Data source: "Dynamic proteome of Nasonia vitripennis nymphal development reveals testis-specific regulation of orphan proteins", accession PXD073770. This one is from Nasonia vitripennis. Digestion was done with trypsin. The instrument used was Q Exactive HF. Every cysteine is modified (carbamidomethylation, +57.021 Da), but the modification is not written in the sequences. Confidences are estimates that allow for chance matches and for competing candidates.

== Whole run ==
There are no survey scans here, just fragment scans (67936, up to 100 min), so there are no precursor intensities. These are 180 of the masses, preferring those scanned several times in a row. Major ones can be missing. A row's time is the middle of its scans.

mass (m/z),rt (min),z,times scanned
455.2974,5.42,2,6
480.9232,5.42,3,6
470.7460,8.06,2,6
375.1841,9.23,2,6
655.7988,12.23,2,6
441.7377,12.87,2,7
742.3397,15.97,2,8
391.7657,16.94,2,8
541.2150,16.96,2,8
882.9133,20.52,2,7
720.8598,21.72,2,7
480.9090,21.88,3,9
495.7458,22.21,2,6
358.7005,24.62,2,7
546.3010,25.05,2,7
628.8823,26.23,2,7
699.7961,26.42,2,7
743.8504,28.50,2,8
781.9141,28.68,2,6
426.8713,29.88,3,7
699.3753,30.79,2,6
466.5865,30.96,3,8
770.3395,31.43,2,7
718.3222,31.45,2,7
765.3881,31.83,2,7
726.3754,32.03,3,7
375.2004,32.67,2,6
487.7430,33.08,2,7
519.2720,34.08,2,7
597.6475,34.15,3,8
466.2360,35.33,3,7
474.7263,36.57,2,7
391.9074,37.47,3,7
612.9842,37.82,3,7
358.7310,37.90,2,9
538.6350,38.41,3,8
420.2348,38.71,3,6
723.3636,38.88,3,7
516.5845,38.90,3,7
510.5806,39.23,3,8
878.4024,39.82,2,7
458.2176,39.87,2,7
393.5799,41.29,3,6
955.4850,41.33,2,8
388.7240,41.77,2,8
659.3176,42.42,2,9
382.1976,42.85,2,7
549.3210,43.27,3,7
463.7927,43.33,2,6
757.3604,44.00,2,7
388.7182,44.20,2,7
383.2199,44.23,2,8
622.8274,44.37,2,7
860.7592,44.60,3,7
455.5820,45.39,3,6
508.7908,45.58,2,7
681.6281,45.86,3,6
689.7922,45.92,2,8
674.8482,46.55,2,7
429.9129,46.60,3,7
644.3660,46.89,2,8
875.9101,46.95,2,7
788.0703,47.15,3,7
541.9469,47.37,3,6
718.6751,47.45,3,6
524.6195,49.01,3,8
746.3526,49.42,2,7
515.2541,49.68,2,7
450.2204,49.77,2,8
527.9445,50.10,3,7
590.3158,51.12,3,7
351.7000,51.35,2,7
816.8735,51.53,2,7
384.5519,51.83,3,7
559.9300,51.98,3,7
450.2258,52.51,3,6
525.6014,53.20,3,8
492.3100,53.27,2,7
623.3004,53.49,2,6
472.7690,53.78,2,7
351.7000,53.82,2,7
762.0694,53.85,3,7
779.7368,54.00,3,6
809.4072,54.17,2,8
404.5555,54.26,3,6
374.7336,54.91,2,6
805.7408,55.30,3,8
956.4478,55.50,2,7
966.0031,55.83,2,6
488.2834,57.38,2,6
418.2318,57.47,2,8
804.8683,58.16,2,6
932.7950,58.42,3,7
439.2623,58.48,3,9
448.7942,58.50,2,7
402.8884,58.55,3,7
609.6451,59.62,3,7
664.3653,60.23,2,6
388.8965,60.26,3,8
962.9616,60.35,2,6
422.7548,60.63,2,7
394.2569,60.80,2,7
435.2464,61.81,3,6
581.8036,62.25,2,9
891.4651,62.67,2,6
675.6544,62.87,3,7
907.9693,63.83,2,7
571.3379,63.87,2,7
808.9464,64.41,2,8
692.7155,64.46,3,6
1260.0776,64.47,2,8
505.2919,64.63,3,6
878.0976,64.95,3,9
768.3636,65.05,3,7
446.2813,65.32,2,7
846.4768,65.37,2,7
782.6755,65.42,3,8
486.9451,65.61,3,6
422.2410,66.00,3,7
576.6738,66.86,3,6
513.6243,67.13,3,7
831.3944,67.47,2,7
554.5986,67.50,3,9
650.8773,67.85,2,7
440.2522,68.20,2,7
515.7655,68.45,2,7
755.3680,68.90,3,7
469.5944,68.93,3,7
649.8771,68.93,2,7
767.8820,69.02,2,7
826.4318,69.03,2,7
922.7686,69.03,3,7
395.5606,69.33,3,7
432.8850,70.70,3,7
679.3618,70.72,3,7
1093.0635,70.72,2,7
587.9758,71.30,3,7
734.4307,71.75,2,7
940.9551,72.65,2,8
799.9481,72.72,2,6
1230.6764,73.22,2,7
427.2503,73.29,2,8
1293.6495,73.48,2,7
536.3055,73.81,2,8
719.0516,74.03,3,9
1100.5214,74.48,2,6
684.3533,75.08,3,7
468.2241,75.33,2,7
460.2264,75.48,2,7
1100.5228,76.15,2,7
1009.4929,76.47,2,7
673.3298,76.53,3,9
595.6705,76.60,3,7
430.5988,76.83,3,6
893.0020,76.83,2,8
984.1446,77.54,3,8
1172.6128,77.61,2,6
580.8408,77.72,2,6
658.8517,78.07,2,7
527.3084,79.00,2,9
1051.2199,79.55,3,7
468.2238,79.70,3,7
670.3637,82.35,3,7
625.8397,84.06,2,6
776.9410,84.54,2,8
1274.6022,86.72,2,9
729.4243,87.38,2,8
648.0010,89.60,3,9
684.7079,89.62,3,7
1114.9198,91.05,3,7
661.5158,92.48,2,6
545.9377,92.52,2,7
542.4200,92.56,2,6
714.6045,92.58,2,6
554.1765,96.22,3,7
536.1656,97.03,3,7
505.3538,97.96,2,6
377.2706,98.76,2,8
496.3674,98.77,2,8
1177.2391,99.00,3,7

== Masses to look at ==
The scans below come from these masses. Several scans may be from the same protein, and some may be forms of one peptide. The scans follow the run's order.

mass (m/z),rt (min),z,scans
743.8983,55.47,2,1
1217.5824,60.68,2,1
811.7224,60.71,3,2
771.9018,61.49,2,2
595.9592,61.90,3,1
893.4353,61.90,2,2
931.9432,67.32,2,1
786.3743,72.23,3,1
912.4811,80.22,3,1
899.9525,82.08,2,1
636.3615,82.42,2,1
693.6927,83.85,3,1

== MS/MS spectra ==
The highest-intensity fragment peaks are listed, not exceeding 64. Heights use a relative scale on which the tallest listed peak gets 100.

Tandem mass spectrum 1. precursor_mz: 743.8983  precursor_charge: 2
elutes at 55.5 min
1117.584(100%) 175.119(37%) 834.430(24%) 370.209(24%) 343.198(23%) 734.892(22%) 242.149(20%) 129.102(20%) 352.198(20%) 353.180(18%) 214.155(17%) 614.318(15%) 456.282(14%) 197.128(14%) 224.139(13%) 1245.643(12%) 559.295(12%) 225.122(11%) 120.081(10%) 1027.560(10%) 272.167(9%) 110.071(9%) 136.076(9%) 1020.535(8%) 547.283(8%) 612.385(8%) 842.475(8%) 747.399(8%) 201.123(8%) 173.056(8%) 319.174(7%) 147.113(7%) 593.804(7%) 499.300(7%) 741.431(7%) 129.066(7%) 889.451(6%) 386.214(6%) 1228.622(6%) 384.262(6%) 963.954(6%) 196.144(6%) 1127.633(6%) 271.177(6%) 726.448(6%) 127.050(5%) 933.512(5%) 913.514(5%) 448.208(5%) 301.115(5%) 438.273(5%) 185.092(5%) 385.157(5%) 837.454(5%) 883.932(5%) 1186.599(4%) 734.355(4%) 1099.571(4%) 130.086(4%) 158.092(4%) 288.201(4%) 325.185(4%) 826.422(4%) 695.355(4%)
Peak labels: {"175.119": "y1", "319.174": "y3", "547.283": "y5", "747.399": "y7", "834.430": "y8", "1020.535": "y10", "1117.584": "y11", "559.295": "y11++", "1245.643": "y12", "242.149": "b2", "370.209": "b3", "158.092": "y1-NH3", "1099.571": "y11-H2O", "1228.622": "y12-NH3", "614.318": "y12-H2O++", "224.139": "b2-H2O", "225.122": "b2-NH3", "352.198": "b3-H2O", "353.180": "b3-NH3", "214.155": "a2", "734.892": "precursor-H2O++", "185.092": "int(PS)", "201.123": "int(SI)"}
Ranking:
  QLQPSVSSIVEGSR 0.99
Probably mixed in: GDQCDGCGHLVNATELINPR (3+, m/z 742.67): b2 173.056, b3 301.115, y3 386.214, y4 499.300, y5 612.385, y6 741.431, y7 842.475, y8 913.514

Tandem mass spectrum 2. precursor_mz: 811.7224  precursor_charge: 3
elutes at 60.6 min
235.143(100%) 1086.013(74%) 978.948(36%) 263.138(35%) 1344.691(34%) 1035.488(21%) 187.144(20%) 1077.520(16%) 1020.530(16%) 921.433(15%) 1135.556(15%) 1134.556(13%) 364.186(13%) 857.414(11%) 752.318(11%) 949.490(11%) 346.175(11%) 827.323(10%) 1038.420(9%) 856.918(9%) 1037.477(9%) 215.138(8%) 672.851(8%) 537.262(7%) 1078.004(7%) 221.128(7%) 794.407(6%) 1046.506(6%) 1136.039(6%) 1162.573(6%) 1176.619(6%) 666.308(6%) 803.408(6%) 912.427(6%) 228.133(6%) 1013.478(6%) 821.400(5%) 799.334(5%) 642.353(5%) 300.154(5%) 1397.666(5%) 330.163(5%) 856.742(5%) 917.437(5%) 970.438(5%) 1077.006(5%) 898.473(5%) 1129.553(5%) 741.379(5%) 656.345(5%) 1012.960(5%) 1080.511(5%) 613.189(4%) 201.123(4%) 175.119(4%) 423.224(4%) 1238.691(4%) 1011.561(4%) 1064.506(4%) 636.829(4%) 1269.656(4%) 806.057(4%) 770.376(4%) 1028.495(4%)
Peak labels: {"423.224": "y3", "537.262": "y4", "666.308": "y5", "794.407": "y6", "1134.556": "y9", "1344.691": "y11", "672.851": "y11++", "741.379": "y12++", "821.400": "y13++", "856.918": "y14++", "921.433": "y15++", "978.948": "y16++", "1035.488": "y17++", "1086.013": "y18++", "1135.556": "y19++", "263.138": "b2", "364.186": "b3", "912.427": "y15-H2O++", "970.438": "y16-NH3++", "1077.006": "y18-H2O++", "346.175": "b3-H2O", "235.143": "a2", "187.144": "int(TL-CO)", "201.123": "int(VT)", "215.138": "int(TL)", "330.163": "int(TLD)", "857.414": "y14++ 13C"}
Ranking:
  YVTLDEACHPLGPWKENFEK 0.99

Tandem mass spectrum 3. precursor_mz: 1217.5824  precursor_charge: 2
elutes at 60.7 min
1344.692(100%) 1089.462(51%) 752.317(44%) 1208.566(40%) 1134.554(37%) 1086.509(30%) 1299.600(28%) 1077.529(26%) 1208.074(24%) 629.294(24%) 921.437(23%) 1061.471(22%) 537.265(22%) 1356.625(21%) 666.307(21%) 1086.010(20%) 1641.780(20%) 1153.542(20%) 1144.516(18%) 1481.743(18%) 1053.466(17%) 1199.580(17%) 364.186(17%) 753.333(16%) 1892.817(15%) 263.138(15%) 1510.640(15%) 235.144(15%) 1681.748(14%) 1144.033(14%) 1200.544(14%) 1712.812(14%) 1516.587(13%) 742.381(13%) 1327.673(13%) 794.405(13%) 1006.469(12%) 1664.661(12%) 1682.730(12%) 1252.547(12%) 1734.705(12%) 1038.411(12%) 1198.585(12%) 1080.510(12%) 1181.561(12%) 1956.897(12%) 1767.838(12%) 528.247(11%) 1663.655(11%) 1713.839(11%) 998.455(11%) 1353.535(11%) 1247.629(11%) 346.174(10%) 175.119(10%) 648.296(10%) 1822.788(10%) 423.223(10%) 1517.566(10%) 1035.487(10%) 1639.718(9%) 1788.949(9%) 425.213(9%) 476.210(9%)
Peak labels: {"423.223": "y3", "537.265": "y4", "666.307": "y5", "794.405": "y6", "1077.529": "y8", "1134.554": "y9", "1247.629": "y10", "1344.692": "y11", "1481.743": "y12", "1641.780": "y13", "1712.812": "y14", "921.437": "y15++", "1956.897": "y16", "1035.487": "y17++", "1086.010": "y18++", "263.138": "b2", "364.186": "b3", "1089.462": "b9", "1299.600": "b11", "1356.625": "b12", "1767.838": "b15", "1144.033": "b19++", "648.296": "y5-H2O", "1327.673": "y11-NH3", "346.174": "b3-H2O", "235.144": "a2", "1061.471": "a9", "1208.074": "precursor-H2O++", "1208.566": "precursor-NH3++", "1086.509": "y18++ 13C"}
Ranking:
  YVTLDEACHPLGPWKENFEK at M+1 0.99

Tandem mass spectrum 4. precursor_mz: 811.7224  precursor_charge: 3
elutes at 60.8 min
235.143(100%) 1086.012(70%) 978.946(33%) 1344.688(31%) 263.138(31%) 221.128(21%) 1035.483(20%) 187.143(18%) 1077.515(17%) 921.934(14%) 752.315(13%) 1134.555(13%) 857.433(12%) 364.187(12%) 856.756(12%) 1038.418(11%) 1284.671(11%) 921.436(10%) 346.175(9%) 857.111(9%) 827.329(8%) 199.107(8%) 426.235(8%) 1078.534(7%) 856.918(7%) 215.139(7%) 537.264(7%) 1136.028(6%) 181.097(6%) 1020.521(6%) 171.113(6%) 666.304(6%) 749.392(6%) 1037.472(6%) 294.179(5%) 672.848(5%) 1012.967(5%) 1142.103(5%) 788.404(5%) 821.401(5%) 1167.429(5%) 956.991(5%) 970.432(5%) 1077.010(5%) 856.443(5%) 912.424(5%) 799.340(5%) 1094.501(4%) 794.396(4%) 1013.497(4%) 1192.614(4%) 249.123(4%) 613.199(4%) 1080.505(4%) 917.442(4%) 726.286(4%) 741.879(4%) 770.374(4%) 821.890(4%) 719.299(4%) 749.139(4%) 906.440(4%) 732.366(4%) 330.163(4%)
Same precursor as scan 2 and at about the same time. The peaks in common include scan 2's y11, y11++, y13++, y14++, y15++, y16++, y17++ and y18++.
Peak labels: {"537.264": "y4", "666.304": "y5", "794.396": "y6", "1077.515": "y8", "1134.555": "y9", "1344.688": "y11", "672.848": "y11++", "821.401": "y13++", "856.918": "y14++", "921.436": "y15++", "978.946": "y16++", "1035.483": "y17++", "1086.012": "y18++", "263.138": "b2", "364.187": "b3", "732.366": "y12-H2O++", "912.424": "y15-H2O++", "970.432": "y16-NH3++", "1077.010": "y18-H2O++", "346.175": "b3-H2O", "235.143": "a2", "171.113": "int(LG)", "187.143": "int(TL-CO)", "215.139": "int(TL)", "330.163": "int(TLD)", "921.934": "y15++ 13C"}
Ranking:
  YVTLDEACHPLGPWKENFEK 0.99

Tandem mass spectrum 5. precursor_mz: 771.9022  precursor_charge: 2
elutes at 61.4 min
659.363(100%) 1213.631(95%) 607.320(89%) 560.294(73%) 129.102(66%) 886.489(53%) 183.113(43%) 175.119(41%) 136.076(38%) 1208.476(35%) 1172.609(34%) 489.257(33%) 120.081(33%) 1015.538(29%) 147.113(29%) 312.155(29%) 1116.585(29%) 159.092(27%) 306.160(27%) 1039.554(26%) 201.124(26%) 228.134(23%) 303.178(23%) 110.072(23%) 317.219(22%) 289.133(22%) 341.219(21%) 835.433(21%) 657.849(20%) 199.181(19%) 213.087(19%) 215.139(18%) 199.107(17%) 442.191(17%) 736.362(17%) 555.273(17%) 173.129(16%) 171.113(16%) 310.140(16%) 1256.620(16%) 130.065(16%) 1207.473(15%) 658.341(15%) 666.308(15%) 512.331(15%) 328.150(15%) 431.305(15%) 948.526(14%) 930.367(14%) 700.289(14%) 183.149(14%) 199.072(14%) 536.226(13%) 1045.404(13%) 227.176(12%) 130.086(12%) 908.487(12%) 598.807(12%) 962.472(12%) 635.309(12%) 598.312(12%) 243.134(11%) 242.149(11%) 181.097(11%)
Peak labels: {"175.119": "y1", "303.178": "y2", "489.257": "y3", "560.294": "y4", "659.363": "y5", "886.489": "y7", "1015.538": "y8", "1116.585": "y9", "1213.631": "y10", "607.320": "y10++", "201.124": "b2", "598.312": "y10-H2O++", "598.807": "y10-NH3++", "183.113": "b2-H2O", "312.155": "b3-H2O", "173.129": "a2", "171.113": "int(VA)", "181.097": "int(PT-H2O)", "199.107": "int(PT)", "228.134": "int(NI)", "310.140": "int(EPT-H2O)", "328.150": "int(EPT)", "442.191": "int(PTEN)", "159.092": "W immonium"}
Ranking:
  LSEPTENIVAWQR 0.99

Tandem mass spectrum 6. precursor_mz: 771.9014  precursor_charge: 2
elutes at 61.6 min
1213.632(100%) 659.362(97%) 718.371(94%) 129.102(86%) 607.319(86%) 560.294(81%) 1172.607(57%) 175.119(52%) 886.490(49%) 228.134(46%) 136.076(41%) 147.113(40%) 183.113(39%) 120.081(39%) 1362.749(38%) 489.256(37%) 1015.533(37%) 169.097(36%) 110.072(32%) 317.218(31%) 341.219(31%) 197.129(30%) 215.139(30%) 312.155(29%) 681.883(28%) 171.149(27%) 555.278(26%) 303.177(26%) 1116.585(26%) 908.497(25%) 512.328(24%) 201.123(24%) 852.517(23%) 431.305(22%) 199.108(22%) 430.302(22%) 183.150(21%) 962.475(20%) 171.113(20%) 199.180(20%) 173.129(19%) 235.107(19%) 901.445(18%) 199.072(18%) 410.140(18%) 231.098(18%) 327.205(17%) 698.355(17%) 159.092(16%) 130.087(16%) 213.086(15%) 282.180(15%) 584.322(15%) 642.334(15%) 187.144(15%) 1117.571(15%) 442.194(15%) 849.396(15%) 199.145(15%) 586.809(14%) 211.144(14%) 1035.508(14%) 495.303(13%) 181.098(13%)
The same precursor as scan 5 and at about the same time. The peaks in common include scan 5's y3, y4, y5, y7, y8, y9, y10 and y10++.
Peak labels: {"175.119": "y1", "303.177": "y2", "489.256": "y3", "560.294": "y4", "659.362": "y5", "886.490": "y7", "1015.533": "y8", "1116.585": "y9", "1213.632": "y10", "607.319": "y10++", "201.123": "b2", "642.334": "y5-NH3", "183.113": "b2-H2O", "312.155": "b3-H2O", "173.129": "a2", "327.205": "int(NIV)", "442.194": "int(PTEN)", "555.278": "int(PTENI)", "159.092": "W immonium"}
Ranking:
  LSEPTENIVAWQR 0.99

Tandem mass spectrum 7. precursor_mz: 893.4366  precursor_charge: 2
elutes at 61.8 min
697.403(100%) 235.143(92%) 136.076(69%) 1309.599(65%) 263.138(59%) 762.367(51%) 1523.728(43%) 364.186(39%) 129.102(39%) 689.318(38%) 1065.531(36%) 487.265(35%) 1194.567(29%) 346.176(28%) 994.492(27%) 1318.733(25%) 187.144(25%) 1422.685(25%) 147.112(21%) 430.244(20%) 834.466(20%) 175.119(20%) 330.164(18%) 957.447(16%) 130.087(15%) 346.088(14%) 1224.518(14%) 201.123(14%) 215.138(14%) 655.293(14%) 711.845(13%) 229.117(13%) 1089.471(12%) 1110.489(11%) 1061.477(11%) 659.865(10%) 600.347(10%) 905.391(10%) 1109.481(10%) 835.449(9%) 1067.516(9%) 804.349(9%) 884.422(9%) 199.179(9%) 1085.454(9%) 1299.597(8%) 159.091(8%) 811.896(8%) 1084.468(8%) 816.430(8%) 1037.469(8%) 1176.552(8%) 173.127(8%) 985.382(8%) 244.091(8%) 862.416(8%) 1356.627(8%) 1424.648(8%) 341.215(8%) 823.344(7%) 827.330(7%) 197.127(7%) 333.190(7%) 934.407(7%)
Compared with scan 2, the neutral mass is about 647.29 Da lighter. Shared peaks include scan 2's b2 and b3. Moved by the same mass, divided by the ion's charge: scan 2's y9 to 487.265 (y4 here), y11 to 697.403 (y6 here), y16++ to 655.293 (y11++ here), y17++ to 711.845 (y12++ here), y18++ to 762.367 (y13++ here).
Peak labels: {"147.112": "y1", "333.190": "y2", "430.244": "y3", "487.265": "y4", "600.347": "y5", "697.403": "y6", "834.466": "y7", "994.492": "y8", "1065.531": "y9", "1194.567": "y10", "1309.599": "y11", "655.293": "y11++", "1422.685": "y12", "711.845": "y12++", "1523.728": "y13", "762.367": "y13++", "811.896": "y14++", "263.138": "b2", "364.186": "b3", "1089.471": "b9", "1299.597": "b11", "1356.627": "b12", "129.102": "y1-H2O", "130.087": "y1-NH3", "1176.552": "y10-H2O", "346.176": "b3-H2O", "934.407": "b8-H2O", "235.143": "a2", "1061.477": "a9", "884.422": "precursor-H2O++", "173.127": "int(VT-CO)", "187.144": "int(TL-CO)", "197.127": "int(TL-H2O)", "201.123": "int(VT)", "215.138": "int(TL)", "229.117": "int(LD)", "330.164": "int(TLD)", "136.076": "Y immonium", "159.091": "W immonium"}
Ranking:
  YVTLDEACHPLGPWK 0.99
Probably mixed in: VGETFHASQPSITVDGFTDPSNSER (3+, m/z 893.42): y1 175.119, y6 689.318, y7 804.349, y8 905.391, b9 957.447, y10 1109.481, y11 1224.518

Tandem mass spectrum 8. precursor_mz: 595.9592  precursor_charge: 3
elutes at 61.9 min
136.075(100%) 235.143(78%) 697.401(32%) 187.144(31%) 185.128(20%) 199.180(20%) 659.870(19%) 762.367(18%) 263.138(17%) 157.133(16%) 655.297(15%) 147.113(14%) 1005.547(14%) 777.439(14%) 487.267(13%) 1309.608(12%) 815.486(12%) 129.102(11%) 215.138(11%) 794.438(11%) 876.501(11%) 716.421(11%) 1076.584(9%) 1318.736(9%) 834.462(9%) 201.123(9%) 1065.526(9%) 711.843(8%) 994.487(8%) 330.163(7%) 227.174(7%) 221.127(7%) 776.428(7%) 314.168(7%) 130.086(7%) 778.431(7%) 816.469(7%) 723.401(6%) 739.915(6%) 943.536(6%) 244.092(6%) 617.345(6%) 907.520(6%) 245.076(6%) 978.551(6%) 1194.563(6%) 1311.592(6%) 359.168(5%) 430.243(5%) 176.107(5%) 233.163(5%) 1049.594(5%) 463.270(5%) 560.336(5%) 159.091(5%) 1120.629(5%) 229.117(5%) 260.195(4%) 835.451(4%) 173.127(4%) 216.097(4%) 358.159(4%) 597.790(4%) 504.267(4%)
Same neutral mass as scan 7, in a different charge state and at about the same time. The peaks in common include that scan's y7, y8, y9, y10, y11, y11++, y12++ and y13++.
Peak labels: {"147.113": "y1", "430.243": "y3", "487.267": "y4", "697.401": "y6", "834.462": "y7", "994.487": "y8", "1065.526": "y9", "1194.563": "y10", "597.790": "y10++", "1309.608": "y11", "655.297": "y11++", "711.843": "y12++", "762.367": "y13++", "263.138": "b2", "129.102": "y1-H2O", "130.086": "y1-NH3", "235.143": "a2", "173.127": "int(VT-CO)", "187.144": "int(TL-CO)", "201.123": "int(VT)", "215.138": "int(TL)", "229.117": "int(LD)", "245.076": "int(DE)", "330.163": "int(TLD)", "358.159": "int(LDE)", "136.075": "Y immonium", "159.091": "W immonium"}
Ranking:
  YVTLDEACHPLGPWK 0.99

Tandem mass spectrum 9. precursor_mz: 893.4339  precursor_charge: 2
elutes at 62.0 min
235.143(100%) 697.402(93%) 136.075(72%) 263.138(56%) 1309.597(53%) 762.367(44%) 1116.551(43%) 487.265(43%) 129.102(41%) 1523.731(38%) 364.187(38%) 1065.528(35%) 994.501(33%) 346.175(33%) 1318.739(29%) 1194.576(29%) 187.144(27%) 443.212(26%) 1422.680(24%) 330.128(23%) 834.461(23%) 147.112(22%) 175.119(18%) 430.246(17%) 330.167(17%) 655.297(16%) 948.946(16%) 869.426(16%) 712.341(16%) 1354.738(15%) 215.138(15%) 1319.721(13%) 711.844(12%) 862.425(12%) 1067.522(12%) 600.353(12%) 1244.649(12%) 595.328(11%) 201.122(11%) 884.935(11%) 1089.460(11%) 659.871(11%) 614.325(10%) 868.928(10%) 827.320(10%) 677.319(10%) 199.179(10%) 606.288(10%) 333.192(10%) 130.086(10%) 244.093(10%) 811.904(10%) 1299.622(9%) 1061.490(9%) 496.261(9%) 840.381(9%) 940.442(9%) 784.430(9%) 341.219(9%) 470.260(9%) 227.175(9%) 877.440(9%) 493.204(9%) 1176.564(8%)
The same neutral mass as scan 8, in a different charge state and at about the same time. Recurring here: that scan's y7, y8, y9, y10, y11, y11++, y12++ and y13++.
Peak labels: {"147.112": "y1", "333.192": "y2", "430.246": "y3", "487.265": "y4", "600.353": "y5", "697.402": "y6", "834.461": "y7", "994.501": "y8", "1065.528": "y9", "1194.576": "y10", "1309.597": "y11", "655.297": "y11++", "1422.680": "y12", "711.844": "y12++", "1523.731": "y13", "762.367": "y13++", "811.904": "y14++", "263.138": "b2", "364.187": "b3", "1089.460": "b9", "129.102": "y1-H2O", "130.086": "y1-NH3", "1176.564": "y10-H2O", "346.175": "b3-H2O", "235.143": "a2", "187.144": "int(TL-CO)", "201.122": "int(VT)", "215.138": "int(TL)", "330.167": "int(TLD)", "136.075": "Y immonium", "712.341": "y12++ 13C"}
Ranking:
  YVTLDEACHPLGPWK 0.99

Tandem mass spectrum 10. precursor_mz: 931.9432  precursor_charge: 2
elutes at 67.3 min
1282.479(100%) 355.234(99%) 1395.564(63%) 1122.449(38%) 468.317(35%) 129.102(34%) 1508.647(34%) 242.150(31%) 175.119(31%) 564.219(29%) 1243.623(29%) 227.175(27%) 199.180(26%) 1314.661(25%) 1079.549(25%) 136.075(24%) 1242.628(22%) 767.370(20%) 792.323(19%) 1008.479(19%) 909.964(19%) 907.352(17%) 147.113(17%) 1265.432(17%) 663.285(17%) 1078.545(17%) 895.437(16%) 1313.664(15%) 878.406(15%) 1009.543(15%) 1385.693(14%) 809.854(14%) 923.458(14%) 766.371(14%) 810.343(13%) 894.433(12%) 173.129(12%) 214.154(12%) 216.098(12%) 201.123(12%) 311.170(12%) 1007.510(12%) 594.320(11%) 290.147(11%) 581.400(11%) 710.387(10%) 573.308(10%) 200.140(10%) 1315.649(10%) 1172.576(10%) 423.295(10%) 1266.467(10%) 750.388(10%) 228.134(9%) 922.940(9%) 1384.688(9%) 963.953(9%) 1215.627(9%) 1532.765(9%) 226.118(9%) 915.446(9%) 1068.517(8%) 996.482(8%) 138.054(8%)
Peak labels: {"175.119": "y1", "290.147": "y2", "564.219": "y4", "663.285": "y5", "792.323": "y6", "907.352": "y7", "1122.449": "y9", "1282.479": "y10", "1395.564": "y11", "1508.647": "y12", "227.175": "b2", "355.234": "b3", "468.317": "b4", "581.400": "b5", "809.854": "y13-H2O++", "810.343": "y13-NH3++", "199.180": "a2", "922.940": "precursor-H2O++", "214.154": "int(LQ-CO)", "216.098": "int(NT)", "242.150": "int(LQ)"}
Ranking:
  LLQLLCNTDEVCNDR 0.99

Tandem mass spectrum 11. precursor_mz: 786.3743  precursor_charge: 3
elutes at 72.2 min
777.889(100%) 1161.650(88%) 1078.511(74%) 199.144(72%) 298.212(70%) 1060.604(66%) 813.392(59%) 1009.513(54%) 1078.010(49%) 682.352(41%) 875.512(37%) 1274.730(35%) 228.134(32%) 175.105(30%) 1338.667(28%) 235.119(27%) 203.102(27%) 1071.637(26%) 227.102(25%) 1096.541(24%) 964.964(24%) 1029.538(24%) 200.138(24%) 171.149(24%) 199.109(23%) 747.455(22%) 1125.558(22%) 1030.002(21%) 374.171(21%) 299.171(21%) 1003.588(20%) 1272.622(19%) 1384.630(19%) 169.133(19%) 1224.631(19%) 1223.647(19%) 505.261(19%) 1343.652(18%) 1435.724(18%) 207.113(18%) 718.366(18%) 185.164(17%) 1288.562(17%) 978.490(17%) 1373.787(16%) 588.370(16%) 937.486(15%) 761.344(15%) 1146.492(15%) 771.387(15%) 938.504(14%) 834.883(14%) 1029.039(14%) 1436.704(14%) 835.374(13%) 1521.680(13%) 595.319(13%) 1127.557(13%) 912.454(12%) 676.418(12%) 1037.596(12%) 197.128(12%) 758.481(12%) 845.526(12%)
Peak labels: {"595.319": "y5", "682.352": "y6", "813.392": "y7", "912.454": "y8", "1009.513": "y9", "505.261": "y9++", "1096.541": "y10", "1384.630": "y12", "1521.680": "y13", "761.344": "y13++", "834.883": "y14++", "964.964": "y16++", "1078.010": "y18++", "203.102": "b2", "175.105": "a2", "374.171": "int(PEF)", "771.387": "int(PEFIFH)", "1078.511": "y18++ 13C"}
Ranking:
  TTPEFIFHCQSPVMSTTFAR 0.99
Probably mixed in: VVVITGGTSGIGLSIAK (2+, m/z 786.47): b2 199.144, b3 298.212, y6 588.370, y8 758.481, y12 1060.604, y13 1161.650, y14 1274.730

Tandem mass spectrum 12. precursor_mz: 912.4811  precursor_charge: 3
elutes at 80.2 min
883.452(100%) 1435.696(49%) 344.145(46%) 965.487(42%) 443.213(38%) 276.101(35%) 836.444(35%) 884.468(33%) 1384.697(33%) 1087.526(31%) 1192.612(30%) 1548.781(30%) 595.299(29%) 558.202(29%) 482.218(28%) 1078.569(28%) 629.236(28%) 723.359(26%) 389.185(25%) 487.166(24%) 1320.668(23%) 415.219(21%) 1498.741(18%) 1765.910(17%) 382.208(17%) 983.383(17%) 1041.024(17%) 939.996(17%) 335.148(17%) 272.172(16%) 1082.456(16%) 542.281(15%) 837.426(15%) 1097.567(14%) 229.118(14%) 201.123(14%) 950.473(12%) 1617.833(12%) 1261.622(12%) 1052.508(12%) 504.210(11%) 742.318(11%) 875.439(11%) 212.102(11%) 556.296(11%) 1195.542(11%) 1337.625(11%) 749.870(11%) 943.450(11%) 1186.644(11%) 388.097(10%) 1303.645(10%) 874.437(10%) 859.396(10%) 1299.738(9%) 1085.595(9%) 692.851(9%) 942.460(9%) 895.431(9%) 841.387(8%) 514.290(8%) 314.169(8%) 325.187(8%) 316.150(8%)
Peak labels: {"950.473": "y8", "1087.526": "y9", "1384.697": "y12", "692.851": "y12++", "1498.741": "y13", "749.870": "y13++", "1765.910": "y16", "883.452": "y16++", "939.996": "y17++", "1041.024": "y19++", "1097.567": "y20++", "229.118": "b2", "344.145": "b3", "443.213": "b4", "542.281": "b5", "884.468": "b17-H2O++", "201.123": "a2", "316.150": "a3", "415.219": "a4", "514.290": "a5", "314.169": "int(DVV)", "325.187": "int(INP)", "382.208": "int(PGIN)"}
Ranking:
  VEDVVLSDIPGINPSIHLQNGESFR 0.90

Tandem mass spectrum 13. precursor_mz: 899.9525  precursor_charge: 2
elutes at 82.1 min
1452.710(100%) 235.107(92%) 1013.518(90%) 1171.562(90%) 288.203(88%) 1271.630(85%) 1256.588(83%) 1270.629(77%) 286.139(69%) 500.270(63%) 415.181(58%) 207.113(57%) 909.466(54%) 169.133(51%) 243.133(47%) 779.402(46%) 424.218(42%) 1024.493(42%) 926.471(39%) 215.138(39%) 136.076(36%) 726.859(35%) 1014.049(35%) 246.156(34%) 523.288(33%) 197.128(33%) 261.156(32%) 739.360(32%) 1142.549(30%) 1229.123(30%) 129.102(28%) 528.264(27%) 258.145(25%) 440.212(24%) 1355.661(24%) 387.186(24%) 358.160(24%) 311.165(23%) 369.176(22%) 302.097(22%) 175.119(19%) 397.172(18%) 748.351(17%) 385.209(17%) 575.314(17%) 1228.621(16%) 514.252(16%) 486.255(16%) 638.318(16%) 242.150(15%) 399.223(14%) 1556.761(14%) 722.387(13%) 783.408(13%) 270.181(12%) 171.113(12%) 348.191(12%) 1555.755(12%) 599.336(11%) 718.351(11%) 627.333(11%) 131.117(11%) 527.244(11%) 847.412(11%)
Peak labels: no ion series assigned
Ranking: no reliable match
Seems to contain ions of: AYLPVNESFGFTADLR (2+, m/z 900.45): y1 175.119, b2 235.107, y2 288.203, b3 348.191, y5 575.314, y6 722.387, y7 779.402, y8 926.471, y10 1142.549, y11 1256.588, y12 1355.661, y13 1452.710

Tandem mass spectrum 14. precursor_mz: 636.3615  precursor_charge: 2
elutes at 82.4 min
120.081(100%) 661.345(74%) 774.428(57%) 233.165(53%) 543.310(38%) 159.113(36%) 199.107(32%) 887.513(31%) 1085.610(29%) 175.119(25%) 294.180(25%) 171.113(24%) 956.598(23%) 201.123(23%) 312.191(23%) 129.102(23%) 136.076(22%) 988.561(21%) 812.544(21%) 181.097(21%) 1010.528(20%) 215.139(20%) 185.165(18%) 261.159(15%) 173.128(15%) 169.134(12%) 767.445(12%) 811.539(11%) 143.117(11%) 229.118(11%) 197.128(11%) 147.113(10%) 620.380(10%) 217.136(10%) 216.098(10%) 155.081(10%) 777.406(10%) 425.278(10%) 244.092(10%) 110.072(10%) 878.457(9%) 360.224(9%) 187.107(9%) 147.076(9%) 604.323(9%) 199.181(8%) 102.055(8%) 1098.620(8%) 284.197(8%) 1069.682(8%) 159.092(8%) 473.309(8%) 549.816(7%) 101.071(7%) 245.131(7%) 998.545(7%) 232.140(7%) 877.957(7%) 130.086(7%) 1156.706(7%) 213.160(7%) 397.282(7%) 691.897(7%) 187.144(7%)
Peak labels: {"175.119": "y1", "232.140": "y2", "604.323": "y5", "661.345": "y6", "774.428": "y7", "887.513": "y8", "988.561": "y9", "1085.610": "y10", "543.310": "y10++", "187.107": "b2", "159.113": "a2", "284.197": "int(ILG)", "294.180": "int(PTI-H2O)", "312.191": "int(PTI)", "425.278": "int(PTIL)", "101.071": "Q immonium"}
Ranking:
  SVPTILGQLMGR 0.99
Probably mixed in: FLNEFFLNVK (2+, m/z 635.85): y1 147.113, b2 261.159, y3 360.224, y4 473.309, y5 620.380, y6 767.445, y8 1010.528

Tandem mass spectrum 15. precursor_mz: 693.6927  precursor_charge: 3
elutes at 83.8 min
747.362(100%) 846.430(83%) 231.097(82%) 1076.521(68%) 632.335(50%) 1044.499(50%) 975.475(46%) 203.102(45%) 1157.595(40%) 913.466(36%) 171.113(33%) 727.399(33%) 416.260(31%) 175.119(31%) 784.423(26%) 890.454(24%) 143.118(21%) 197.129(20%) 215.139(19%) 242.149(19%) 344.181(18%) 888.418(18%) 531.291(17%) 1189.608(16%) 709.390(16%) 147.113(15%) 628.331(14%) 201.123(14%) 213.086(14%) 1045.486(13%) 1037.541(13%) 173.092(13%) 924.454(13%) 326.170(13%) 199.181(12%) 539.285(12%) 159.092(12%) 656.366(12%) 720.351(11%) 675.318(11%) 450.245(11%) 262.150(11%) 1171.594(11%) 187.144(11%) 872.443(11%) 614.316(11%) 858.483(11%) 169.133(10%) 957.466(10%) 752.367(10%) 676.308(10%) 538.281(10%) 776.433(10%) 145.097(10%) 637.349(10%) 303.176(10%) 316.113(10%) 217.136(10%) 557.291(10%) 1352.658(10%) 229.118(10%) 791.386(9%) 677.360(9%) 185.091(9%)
Peak labels: {"175.119": "y1", "303.176": "y2", "416.260": "y3", "531.291": "y4", "632.335": "y5", "747.362": "y6", "846.430": "y7", "975.475": "y8", "1076.521": "y9", "1189.608": "y10", "1352.658": "y11", "171.113": "b2", "242.149": "b3", "656.366": "b7", "727.399": "b8", "890.454": "b9", "957.466": "y8-H2O", "1171.594": "y10-H2O", "709.390": "b8-H2O", "872.443": "b9-H2O", "143.118": "a2", "187.144": "int(TL-CO)", "197.129": "int(TL-H2O)", "201.123": "int(EV-CO)", "203.102": "int(ET-CO)", "213.086": "int(ET-H2O)", "215.139": "int(TL)", "229.118": "int(EV)", "231.097": "int(ET)", "326.170": "int(ETL-H2O)", "344.181": "int(ETL)"}
Ranking:
  VAAAETLAYLTEVDTDLQR 0.99

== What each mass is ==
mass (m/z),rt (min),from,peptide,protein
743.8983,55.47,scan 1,QLQPSVSSIVEGSR,coq6
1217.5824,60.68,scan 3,YVTLDEACHPLGPWKENFEK at M+1,Deltamethrin resistance protein prag01 domain-containing protein (A0A7M7J6L8)
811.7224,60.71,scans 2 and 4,YVTLDEACHPLGPWKENFEK,Deltamethrin resistance protein prag01 domain-containing protein (A0A7M7J6L8)
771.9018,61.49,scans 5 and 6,LSEPTENIVAWQR,coq6
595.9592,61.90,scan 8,YVTLDEACHPLGPWK,Deltamethrin resistance protein prag01 domain-containing protein (A0A7M7J6L8)
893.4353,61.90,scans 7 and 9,YVTLDEACHPLGPWK,Deltamethrin resistance protein prag01 domain-containing protein (A0A7M7J6L8)
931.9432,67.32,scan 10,LLQLLCNTDEVCNDR,Armadillo repeat-containing protein 8 (A0A7M7G7V4)
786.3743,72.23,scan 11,TTPEFIFHCQSPVMSTTFAR,Cytoplasmic dynein 1 intermediate chain (A0A7M7IMQ9)
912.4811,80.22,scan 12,VEDVVLSDIPGINPSIHLQNGESFR,coq6
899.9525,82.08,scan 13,unlabelled,-
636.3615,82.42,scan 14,SVPTILGQLMGR,Armadillo repeat-containing protein 8 (A0A7M7G7V4)
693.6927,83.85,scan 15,VAAAETLAYLTEVDTDLQR,Armadillo repeat-containing protein 8 (A0A7M7G7V4)

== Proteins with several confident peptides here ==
- Scans 1, 5, 6 and 12: 3 peptides of Ubiquinone biosynthesis monooxygenase COQ6, mitochondrial (coq6, A0A7M7HBI9). These scans cover residues 181-205, 243-255 and 335-348 of its 480 residues.
- Scans 2, 3, 4, 7, 8 and 9: 2 peptides of Deltamethrin resistance protein prag01 domain-containing protein (100113951, A0A7M7J6L8). These scans cover residues 32-51 of its 91 residues.
- Scans 10, 14 and 15: 3 peptides of Armadillo repeat-containing protein 8 (A0A7M7G7V4). These scans cover residues 59-73, 246-257 and 309-327 of its 687 residues.